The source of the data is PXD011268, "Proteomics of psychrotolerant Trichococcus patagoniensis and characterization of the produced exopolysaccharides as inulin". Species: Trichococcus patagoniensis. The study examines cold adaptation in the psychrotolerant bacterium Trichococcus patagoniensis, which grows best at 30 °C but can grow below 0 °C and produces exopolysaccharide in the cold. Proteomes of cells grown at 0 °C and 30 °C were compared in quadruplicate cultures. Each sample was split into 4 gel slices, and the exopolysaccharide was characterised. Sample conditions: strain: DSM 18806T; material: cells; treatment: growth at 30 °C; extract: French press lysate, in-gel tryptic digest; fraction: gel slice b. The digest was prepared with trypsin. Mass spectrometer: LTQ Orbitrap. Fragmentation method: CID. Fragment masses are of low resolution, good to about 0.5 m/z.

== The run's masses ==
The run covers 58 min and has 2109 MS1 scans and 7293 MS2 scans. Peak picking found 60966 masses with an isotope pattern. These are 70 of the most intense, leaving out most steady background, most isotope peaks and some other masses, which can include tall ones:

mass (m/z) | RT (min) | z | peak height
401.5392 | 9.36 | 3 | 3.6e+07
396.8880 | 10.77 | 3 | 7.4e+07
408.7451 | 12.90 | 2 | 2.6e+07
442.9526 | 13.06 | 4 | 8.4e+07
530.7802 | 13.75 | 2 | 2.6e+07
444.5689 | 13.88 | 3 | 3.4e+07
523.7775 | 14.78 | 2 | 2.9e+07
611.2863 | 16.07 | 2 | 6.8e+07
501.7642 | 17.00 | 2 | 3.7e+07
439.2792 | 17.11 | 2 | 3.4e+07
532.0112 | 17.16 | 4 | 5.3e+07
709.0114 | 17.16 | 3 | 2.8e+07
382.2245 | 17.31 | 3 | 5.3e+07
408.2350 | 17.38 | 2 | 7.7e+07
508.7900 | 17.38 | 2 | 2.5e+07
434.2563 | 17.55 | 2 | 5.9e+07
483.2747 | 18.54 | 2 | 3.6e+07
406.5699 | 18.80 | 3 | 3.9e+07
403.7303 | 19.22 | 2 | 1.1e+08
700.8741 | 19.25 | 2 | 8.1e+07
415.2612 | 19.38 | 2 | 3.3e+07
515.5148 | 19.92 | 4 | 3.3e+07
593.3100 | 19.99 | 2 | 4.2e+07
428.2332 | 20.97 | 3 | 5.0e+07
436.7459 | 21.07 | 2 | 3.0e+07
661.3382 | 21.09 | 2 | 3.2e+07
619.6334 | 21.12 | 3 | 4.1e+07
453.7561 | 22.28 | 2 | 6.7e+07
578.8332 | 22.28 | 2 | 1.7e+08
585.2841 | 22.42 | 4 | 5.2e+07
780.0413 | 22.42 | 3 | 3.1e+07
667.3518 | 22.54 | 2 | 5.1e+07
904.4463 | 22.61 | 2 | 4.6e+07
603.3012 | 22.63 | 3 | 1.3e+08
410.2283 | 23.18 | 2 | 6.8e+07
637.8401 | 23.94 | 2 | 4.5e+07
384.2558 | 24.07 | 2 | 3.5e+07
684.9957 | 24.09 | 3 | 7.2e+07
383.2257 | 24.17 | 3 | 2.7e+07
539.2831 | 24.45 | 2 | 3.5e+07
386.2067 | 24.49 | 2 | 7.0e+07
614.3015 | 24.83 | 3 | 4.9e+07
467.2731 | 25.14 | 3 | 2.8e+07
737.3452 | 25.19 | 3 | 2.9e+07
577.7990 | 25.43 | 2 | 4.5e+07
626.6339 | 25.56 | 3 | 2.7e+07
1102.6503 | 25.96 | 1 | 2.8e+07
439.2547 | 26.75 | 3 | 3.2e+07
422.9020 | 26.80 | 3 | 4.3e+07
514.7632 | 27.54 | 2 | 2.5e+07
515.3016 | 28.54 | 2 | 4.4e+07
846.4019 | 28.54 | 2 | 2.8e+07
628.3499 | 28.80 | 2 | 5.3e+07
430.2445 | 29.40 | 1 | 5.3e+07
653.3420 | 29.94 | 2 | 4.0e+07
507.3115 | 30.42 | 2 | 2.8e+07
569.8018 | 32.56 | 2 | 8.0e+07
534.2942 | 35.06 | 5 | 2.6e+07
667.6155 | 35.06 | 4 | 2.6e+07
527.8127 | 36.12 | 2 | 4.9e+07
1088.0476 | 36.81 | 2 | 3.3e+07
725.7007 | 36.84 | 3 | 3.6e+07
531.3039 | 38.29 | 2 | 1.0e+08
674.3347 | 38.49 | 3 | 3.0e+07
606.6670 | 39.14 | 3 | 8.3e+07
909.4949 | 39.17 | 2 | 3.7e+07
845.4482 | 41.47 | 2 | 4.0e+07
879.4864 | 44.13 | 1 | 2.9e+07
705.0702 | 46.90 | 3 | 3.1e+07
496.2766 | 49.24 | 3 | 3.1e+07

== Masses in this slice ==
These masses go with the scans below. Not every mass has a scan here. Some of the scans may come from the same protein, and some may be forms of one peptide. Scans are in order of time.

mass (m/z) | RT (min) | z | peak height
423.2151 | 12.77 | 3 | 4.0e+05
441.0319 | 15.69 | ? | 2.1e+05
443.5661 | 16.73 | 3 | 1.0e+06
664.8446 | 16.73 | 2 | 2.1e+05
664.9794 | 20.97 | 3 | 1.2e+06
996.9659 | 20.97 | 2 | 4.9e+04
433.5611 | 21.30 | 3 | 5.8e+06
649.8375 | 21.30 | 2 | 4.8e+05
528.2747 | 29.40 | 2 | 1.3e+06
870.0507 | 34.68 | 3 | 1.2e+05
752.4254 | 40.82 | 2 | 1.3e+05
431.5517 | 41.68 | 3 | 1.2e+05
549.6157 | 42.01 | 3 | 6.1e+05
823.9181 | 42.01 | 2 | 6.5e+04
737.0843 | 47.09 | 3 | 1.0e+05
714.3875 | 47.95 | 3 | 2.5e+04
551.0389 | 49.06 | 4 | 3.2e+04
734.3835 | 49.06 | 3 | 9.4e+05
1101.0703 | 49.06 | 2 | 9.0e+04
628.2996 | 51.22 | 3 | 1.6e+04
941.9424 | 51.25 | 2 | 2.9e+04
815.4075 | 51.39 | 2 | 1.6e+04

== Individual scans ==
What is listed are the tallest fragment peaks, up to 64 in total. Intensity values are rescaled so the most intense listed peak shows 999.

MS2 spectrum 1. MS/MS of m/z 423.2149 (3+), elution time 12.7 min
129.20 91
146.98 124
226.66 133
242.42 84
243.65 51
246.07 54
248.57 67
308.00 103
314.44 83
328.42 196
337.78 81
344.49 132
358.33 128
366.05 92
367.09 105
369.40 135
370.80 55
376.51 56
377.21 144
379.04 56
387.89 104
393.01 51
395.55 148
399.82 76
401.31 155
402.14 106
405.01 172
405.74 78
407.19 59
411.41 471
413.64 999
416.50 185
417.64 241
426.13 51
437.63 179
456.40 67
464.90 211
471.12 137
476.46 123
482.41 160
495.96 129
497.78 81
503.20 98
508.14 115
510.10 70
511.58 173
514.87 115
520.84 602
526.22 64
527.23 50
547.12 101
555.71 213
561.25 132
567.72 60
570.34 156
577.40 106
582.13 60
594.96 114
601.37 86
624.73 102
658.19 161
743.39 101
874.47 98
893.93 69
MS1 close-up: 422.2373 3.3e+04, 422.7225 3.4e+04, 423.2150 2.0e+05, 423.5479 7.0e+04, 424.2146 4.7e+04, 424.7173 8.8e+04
Peak identities: y1 at 146.98, y2 at 246.07, y3 at 377.21, y4 at 508.14, y9^2 at 570.34, b9^2 or y9-H2O^2 at 561.25
Rank 1: KRVEC(cam)SMMVK
Est. probability: 0.98
From: Radical SAM core domain-containing protein (C8U37_1309, A0A2T5I8U1)

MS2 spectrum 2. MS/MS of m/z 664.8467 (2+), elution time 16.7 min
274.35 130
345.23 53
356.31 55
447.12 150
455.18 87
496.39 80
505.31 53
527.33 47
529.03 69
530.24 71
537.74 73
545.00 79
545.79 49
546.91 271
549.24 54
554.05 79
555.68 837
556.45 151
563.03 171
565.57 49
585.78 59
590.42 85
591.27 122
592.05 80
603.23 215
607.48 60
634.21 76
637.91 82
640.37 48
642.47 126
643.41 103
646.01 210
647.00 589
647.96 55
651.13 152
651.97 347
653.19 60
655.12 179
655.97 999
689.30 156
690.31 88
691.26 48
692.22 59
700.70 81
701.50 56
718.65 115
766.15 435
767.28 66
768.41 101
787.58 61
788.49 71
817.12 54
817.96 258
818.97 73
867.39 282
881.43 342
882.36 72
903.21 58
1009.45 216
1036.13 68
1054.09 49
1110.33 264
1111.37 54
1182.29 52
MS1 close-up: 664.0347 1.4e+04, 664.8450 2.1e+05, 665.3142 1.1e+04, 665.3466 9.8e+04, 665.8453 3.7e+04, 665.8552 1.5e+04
Peak identities: y4 at 447.12, y6 at 603.23, y7 at 766.15, y8 at 881.43, y9 at 1009.45, y9^2 at 505.31, y10 at 1110.33, y10^2 at 555.68, y11^2 at 591.27, b5 at 563.03, b11 at 1182.29, b5-H2O at 545.00, prec-H2O^2 at 655.97, y7 iso1 at 767.28, y10 iso1 at 1111.37
Rank 1: FATQDYGVATKK
Est. probability: 0.99
From: Amino acid ABC transporter substrate-binding protein (PAAT family) (C8U37_11425, A0A2T5IHG3)

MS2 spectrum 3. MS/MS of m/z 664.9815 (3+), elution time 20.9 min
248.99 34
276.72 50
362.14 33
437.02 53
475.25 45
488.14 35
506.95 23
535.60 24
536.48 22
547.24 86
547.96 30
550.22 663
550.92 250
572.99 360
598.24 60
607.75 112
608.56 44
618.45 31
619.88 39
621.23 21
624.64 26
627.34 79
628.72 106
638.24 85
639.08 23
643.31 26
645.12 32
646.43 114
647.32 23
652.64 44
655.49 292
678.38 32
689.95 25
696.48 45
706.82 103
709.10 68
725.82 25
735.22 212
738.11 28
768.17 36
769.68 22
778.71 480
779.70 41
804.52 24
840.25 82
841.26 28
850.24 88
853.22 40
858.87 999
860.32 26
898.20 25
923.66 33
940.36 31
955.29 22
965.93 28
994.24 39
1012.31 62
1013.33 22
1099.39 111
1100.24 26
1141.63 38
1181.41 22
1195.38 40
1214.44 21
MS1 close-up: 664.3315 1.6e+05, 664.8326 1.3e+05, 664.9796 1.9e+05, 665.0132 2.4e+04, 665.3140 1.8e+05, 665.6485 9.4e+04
Peak identities: y11^2 at 550.22, y12 at 1195.38, y12^2 at 598.24, y13^2 at 678.38, y14^2 at 706.82, y15^2 at 735.22, y16^2 at 778.71, y17^2 at 858.87, y17^3 at 572.99, y18^2 at 940.36, b3 at 437.02, b6 at 638.24, y5-NH3 at 488.14, a2 at 248.99, y17-NH3^2 or y17-H2O^2 at 850.24, b6 iso1 at 639.08
Rank 1: LYC(cam)SGGC(cam)PANSLHATGSLK
Est. probability: 0.99
From: Radical SAM core domain-containing protein (C8U37_1309, A0A2T5I8U1)

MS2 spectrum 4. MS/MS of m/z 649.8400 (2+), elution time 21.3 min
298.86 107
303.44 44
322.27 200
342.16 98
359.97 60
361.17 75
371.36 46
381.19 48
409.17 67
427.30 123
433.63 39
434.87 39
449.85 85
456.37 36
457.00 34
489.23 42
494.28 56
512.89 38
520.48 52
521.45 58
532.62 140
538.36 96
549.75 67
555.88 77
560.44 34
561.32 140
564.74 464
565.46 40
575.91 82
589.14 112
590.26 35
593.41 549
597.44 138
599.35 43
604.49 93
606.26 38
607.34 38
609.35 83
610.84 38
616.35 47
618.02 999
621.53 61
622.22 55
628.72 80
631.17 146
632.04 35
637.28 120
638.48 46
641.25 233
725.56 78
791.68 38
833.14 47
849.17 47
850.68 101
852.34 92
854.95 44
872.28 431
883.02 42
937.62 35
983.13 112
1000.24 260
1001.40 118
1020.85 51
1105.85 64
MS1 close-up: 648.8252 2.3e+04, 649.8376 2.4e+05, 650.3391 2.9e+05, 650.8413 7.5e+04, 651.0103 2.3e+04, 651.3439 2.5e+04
Peak identities: y4 at 449.85, y7 at 872.28, y8 at 1000.24, y9^2 at 564.74, y10^2 at 593.41, b3 at 298.86, b4 at 427.30, b7 at 849.17, b4-H2O at 409.17, y8 iso1 at 1001.40
Rank 1: IGKQM(ox)QFFGAR
Est. probability: 0.99
From: Formate acetyltransferase (C8U37_10827, A0A2T5IKY9)

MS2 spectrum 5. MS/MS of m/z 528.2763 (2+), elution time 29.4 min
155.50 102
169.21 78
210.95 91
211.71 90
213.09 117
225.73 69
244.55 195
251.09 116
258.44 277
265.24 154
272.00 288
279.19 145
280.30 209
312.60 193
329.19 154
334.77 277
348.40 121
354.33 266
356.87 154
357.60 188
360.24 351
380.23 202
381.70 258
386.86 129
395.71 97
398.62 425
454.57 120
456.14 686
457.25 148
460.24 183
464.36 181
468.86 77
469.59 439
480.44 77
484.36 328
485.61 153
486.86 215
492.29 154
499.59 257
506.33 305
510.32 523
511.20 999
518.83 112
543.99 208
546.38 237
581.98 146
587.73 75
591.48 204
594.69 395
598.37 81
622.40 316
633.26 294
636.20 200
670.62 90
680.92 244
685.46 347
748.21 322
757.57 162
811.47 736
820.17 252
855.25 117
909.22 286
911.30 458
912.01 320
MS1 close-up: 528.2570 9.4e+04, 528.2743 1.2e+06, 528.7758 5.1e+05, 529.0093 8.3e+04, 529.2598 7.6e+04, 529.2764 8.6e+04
Peak identities: y5 at 633.26, y6 at 748.21, y7 at 911.30, y7^2 at 456.14, y8^2 at 499.59, b8 at 909.22
Rank 1: GSYDYILPK
Est. probability: 0.80
From: Radical SAM core domain-containing protein (C8U37_1309, A0A2T5I8U1), if the peptide is right

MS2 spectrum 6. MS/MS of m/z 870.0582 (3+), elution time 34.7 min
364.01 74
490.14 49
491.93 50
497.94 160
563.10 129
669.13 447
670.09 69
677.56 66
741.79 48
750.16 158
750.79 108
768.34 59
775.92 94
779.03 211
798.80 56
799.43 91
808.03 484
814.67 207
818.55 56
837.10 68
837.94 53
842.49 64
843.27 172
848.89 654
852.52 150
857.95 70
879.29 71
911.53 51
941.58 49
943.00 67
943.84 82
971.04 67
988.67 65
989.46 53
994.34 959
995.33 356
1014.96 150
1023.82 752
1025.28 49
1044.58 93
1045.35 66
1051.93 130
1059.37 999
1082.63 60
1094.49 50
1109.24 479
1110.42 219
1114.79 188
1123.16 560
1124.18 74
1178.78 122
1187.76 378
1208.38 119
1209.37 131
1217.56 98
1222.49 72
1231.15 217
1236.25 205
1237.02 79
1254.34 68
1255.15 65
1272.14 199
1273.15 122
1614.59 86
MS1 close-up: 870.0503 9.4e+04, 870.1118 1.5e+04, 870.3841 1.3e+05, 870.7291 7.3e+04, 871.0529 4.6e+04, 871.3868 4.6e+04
Peak identities: y5 at 669.13, y6 at 768.34, y8 at 994.34, y8^2 at 497.94, y10 at 1208.38, y13^2 at 779.03, y14^2 at 814.67, y16^2 at 943.84, y17^2 at 1023.82, y18^2 at 1059.37, y19^2 at 1123.16, y20^2 at 1187.76, y21^2 at 1231.15, b3 at 364.01, b4 at 491.93, b5 at 563.10, b11 at 1272.14, b14 at 1614.59, b14^2 at 808.03, b21^2 at 1217.56, b11-H2O at 1254.34, b14-H2O^2 at 798.80, y12^2 or b13^2 at 750.79, y17-NH3^2 or y17-H2O^2 at 1014.96, b10 or y9 at 1109.24, y20-H2O^2 or y20-NH3^2 at 1178.78, y5 iso1 at 670.09, y8 iso1 at 995.33, b11-H2O iso1 at 1255.15, b11 iso1 at 1273.15
Rank 1: M(ox)SEQAC(cam)EEAGYKVDPEVSM(ox)IFR
Est. probability: 0.99
From: Formate acetyltransferase (C8U37_10827, A0A2T5IKY9)

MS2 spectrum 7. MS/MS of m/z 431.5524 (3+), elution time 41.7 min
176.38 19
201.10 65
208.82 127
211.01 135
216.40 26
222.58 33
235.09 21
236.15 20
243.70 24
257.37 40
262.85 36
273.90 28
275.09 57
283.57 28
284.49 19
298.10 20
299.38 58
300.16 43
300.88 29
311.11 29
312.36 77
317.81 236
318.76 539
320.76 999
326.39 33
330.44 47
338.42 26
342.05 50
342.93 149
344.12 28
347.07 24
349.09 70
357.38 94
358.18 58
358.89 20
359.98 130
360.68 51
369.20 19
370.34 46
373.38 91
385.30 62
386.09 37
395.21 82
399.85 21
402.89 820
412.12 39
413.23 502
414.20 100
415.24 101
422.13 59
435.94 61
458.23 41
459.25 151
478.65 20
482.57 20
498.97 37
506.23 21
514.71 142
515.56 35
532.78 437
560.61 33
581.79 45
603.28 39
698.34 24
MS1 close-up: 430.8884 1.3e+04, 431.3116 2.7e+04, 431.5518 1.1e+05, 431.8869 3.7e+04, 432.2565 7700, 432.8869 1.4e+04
Peak identities: none made
Rank 1: unassigned

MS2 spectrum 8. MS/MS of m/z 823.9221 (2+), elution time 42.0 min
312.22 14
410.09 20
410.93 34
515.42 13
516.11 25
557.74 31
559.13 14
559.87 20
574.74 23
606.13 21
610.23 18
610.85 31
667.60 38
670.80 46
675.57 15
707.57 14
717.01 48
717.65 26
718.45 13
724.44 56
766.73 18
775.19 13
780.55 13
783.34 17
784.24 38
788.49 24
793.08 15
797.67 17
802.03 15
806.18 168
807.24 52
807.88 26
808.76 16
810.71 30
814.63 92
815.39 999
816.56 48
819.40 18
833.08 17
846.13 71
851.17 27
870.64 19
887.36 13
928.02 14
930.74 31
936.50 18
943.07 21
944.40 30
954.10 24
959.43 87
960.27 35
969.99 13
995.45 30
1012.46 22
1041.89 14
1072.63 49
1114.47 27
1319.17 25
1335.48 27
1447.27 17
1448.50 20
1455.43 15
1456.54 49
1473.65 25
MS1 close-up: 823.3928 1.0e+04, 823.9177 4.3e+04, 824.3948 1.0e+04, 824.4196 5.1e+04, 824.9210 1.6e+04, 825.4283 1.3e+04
Peak identities: y4 at 516.11, y7 at 846.13, y8 at 959.43, y9 at 1072.63, y12^2 at 724.44, b12 at 1335.48, b4-H2O at 410.09, b4-NH3 at 410.93, b7-NH3 at 784.24, b10-NH3 at 1114.47, prec-H2O^2 at 814.63, y8 iso1 at 960.27
Rank 1: QAIDFLLENSGFHR
Est. probability: 0.99
From: Radical SAM core domain-containing protein (C8U37_1309, A0A2T5I8U1)

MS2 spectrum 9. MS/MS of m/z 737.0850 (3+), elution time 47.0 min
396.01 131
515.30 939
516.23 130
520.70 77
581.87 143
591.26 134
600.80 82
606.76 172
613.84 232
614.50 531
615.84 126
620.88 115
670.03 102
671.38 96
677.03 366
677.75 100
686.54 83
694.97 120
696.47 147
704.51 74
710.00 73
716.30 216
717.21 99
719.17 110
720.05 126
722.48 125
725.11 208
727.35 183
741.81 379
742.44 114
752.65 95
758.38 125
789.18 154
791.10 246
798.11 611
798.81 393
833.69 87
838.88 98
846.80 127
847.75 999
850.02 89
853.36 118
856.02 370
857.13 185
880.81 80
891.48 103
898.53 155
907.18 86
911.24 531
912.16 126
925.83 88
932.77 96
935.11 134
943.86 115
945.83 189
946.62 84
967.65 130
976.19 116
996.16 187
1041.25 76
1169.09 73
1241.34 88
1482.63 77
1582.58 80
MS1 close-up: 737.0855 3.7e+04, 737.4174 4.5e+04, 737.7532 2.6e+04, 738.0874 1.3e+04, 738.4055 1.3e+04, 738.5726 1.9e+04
Peak identities: y5 at 515.30, y6 at 614.50, y7 at 727.35, y20^2 at 1041.25, b13^2 at 677.03, b14 at 1482.63, b14^2 at 741.81, b15^2 at 798.11, b16^2 at 847.75, b18^2 at 945.83, b16-H2O^2 at 838.88, b12^2 or y12^2 at 620.88, y5 iso1 at 516.23
Rank 1: KLAEEILGDAEAIELVPVTAK
Est. probability: 0.90
From: Amino acid ABC transporter substrate-binding protein (PAAT family) (C8U37_11425, A0A2T5IHG3)

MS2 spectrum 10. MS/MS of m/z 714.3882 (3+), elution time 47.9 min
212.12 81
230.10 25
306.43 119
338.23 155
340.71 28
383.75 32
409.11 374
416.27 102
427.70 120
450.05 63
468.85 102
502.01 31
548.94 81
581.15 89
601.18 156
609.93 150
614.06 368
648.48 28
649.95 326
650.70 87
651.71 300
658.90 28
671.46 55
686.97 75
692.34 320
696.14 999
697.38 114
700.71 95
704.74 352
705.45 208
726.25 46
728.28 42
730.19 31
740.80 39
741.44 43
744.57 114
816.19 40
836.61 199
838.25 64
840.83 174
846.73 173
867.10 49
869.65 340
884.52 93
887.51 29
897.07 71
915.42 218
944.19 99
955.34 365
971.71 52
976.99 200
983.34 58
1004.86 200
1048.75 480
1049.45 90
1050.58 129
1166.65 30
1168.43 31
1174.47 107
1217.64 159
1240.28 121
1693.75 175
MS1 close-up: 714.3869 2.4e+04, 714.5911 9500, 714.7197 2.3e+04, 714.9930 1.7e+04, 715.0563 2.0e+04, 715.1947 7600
Peak identities: none made
Rank 1: unknown

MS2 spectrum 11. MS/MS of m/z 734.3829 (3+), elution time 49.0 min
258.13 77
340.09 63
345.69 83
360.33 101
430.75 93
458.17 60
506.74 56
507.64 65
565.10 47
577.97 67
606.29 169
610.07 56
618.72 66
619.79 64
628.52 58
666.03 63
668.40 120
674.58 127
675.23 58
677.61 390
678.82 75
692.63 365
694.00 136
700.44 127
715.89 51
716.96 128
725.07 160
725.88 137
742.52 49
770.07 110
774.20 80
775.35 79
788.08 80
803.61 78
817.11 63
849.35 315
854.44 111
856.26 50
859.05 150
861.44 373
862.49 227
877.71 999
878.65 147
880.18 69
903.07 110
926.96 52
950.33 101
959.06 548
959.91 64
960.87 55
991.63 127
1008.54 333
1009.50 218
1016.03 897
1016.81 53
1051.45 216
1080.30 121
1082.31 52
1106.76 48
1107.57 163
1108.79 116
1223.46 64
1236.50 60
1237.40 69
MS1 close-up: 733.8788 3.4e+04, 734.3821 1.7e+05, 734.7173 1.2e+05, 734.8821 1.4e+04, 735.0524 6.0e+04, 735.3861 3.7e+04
Peak identities: y10 at 1223.46, y12^2 at 742.52, y15^2 at 877.71, y17^2 at 1016.03, y18^2 at 1051.45, b15^2 at 854.44, b7-H2O at 700.44, y7 or y14^2 at 849.35
Rank 1: VALYGVDFLMQDKLNEFAK
Est. probability: 0.99
From: Formate acetyltransferase (C8U37_10827, A0A2T5IKY9)

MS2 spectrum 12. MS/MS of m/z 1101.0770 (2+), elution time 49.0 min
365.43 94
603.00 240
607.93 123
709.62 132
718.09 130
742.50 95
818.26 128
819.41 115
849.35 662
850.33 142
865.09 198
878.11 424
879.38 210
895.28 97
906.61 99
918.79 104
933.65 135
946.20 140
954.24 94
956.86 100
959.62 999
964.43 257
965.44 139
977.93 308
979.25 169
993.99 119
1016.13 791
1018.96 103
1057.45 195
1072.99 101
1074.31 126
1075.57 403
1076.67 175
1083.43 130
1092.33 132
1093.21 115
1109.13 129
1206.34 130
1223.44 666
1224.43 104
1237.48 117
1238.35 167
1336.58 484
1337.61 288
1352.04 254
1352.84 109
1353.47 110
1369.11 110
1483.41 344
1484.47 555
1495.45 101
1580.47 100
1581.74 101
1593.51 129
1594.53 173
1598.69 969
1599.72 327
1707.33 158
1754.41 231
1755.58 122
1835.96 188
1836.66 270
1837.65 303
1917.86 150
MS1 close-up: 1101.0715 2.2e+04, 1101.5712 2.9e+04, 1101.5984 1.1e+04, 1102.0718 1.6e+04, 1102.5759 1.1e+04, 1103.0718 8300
The same neutral mass as scan 11, at another charge and at about the same time. Recurring here: that scan's y10, y12^2, y15^2 and y17^2.
Peak identities: y5 at 607.93, y7 at 849.35, y8 at 964.43, y9 at 1092.33, y10 at 1223.44, y11 at 1336.58, y12 at 1483.41, y12^2 at 742.50, y13 at 1598.69, y15^2 at 878.11, y16 at 1917.86, y16^2 at 959.62, y17^2 at 1016.13, b6 at 603.00, b7 at 718.09, b8 at 865.09, b10 at 1109.13, b11 at 1237.48, b14 at 1593.51, b16 at 1836.66, b16^2 at 918.79, y9-H2O at 1074.31, y10-NH3 at 1206.34, y7 iso1 at 850.33, y8 iso1 at 965.44, y9 iso1 at 1093.21, y10 iso1 at 1224.43, y11 iso1 at 1337.61, y13 iso1 at 1599.72, b16 iso1 at 1837.65
Rank 1: VALYGVDFLMQDKLNEFAK
Est. probability: 0.99
From: Formate acetyltransferase (C8U37_10827, A0A2T5IKY9)

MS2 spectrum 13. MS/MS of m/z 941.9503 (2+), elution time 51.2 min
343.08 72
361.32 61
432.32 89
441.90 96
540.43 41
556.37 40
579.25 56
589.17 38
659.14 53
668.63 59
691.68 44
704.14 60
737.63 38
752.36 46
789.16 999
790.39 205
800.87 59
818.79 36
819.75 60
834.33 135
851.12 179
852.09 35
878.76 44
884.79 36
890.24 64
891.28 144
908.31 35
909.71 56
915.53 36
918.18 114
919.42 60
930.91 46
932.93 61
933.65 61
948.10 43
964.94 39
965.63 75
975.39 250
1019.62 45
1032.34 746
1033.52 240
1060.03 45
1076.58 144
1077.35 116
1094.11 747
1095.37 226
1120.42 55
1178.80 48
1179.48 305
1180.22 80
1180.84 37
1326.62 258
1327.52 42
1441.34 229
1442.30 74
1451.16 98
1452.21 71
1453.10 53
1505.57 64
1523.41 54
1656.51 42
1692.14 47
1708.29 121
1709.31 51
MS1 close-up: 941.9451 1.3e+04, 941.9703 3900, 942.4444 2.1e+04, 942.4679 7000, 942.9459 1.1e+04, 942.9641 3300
Peak identities: y4 at 579.25, y6 at 789.16, y7 at 918.18, y8 at 975.39, y9 at 1032.34, y10 at 1179.48, y11 at 1326.62, y12 at 1441.34, y15^2 at 884.79, b4 at 441.90, b6 at 704.14, b7 at 851.12, b8 at 908.31, b10 at 1094.11, b13 at 1451.16, b15 at 1708.29, y13-NH3 at 1523.41, b7-NH3 at 834.33, b8-H2O at 890.24, b8-NH3 at 891.28, b9-NH3 at 948.10, b14-NH3 at 1505.57, prec-H2O^2 at 932.93, b7 iso1 at 852.09, y9 iso1 at 1033.52, y11 iso1 at 1327.52, y12 iso1 at 1442.30, b13 iso1 at 1452.21, b15 iso1 at 1709.31
Rank 1: NLDVDFFGGEPLM(ox)AWR
Est. probability: 0.99
From: Radical SAM core domain-containing protein (C8U37_1309, A0A2T5I8U1)

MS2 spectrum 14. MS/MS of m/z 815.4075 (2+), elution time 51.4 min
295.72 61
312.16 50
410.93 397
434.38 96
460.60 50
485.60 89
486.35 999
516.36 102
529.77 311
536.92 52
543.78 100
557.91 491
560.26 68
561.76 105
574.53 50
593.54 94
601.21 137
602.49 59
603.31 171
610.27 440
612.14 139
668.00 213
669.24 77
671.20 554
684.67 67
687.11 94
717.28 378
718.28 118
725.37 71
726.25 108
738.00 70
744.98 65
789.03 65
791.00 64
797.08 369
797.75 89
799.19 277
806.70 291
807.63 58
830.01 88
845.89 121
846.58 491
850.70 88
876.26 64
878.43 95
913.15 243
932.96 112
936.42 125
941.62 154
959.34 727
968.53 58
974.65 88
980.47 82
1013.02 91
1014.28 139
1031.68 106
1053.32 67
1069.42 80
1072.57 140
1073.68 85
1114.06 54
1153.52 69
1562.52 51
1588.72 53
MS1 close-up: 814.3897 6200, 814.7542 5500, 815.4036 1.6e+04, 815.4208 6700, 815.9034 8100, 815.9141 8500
Against scan 8, the neutral mass is about 17.03 Da lighter. The peaks in common include that scan's y4, y7, y8 and y9.
Peak identities: y2 at 312.16, y4 at 516.36, y5 at 603.31, y6 at 717.28, y7 at 846.58, y8 at 959.34, y9 at 1072.57, y9^2 at 536.92, y10^2 at 610.27, y11^2 at 668.00, b4 at 410.93, b5 at 557.91, b6 at 671.20, b8 at 913.15, y10-H2O^2 at 601.21, b11-H2O at 1153.52, y6 iso1 at 718.28, y9 iso1 at 1073.68
Rank 1: (pyro)-QAIDFLLENSGFHR
Est. probability: 0.99
From: Radical SAM core domain-containing protein (C8U37_1309, A0A2T5I8U1)

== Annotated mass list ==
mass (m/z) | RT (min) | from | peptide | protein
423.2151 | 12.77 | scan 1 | KRVEC(cam)SMMVK | Radical SAM core domain-containing protein (A0A2T5I8U1)
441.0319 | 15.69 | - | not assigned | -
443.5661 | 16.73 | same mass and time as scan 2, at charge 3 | FATQDYGVATKK | Amino acid ABC transporter substrate-binding protein (PAAT family) (A0A2T5IHG3)
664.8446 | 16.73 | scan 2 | FATQDYGVATKK | Amino acid ABC transporter substrate-binding protein (PAAT family) (A0A2T5IHG3)
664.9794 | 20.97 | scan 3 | LYC(cam)SGGC(cam)PANSLHATGSLK | Radical SAM core domain-containing protein (A0A2T5I8U1)
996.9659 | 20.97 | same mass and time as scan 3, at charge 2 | LYC(cam)SGGC(cam)PANSLHATGSLK | Radical SAM core domain-containing protein (A0A2T5I8U1)
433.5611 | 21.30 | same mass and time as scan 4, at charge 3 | IGKQM(ox)QFFGAR | Formate acetyltransferase (A0A2T5IKY9)
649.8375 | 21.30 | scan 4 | IGKQM(ox)QFFGAR | Formate acetyltransferase (A0A2T5IKY9)
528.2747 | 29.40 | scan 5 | GSYDYILPK (uncertain) | Radical SAM core domain-containing protein (A0A2T5I8U1), if the peptide is right
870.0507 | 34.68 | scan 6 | M(ox)SEQAC(cam)EEAGYKVDPEVSM(ox)IFR | Formate acetyltransferase (A0A2T5IKY9)
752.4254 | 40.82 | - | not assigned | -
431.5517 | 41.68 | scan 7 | not assigned | -
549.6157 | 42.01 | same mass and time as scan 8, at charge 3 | QAIDFLLENSGFHR | Radical SAM core domain-containing protein (A0A2T5I8U1)
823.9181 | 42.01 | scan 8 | QAIDFLLENSGFHR | Radical SAM core domain-containing protein (A0A2T5I8U1)
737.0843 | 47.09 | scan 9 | KLAEEILGDAEAIELVPVTAK | Amino acid ABC transporter substrate-binding protein (PAAT family) (A0A2T5IHG3)
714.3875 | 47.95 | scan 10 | not assigned | -
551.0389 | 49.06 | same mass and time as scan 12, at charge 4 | VALYGVDFLMQDKLNEFAK | Formate acetyltransferase (A0A2T5IKY9)
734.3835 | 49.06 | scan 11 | VALYGVDFLMQDKLNEFAK | Formate acetyltransferase (A0A2T5IKY9)
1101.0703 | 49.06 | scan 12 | VALYGVDFLMQDKLNEFAK | Formate acetyltransferase (A0A2T5IKY9)
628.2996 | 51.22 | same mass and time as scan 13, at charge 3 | NLDVDFFGGEPLM(ox)AWR | Radical SAM core domain-containing protein (A0A2T5I8U1)
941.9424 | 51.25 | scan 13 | NLDVDFFGGEPLM(ox)AWR | Radical SAM core domain-containing protein (A0A2T5I8U1)
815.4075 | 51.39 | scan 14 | (pyro)-QAIDFLLENSGFHR | Radical SAM core domain-containing protein (A0A2T5I8U1)

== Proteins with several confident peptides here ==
- Scans 1, 3, 8, 13 and 14: 4 peptides of Radical SAM core domain-containing protein (C8U37_1309, A0A2T5I8U1). These scans cover residues 146-175, 421-439 and 451-460 of its 476 residues. Scan 5 may belong here too.
- Scans 2 and 9: 2 peptides of Amino acid ABC transporter substrate-binding protein (PAAT family) (C8U37_11425, A0A2T5IHG3). These scans cover residues 85-105 and 233-244 of its 277 residues.
- Scans 4, 6, 11 and 12: 3 peptides of Formate acetyltransferase (C8U37_10827, A0A2T5IKY9). These scans cover residues 110-131, 177-195 and 413-423 of its 742 residues.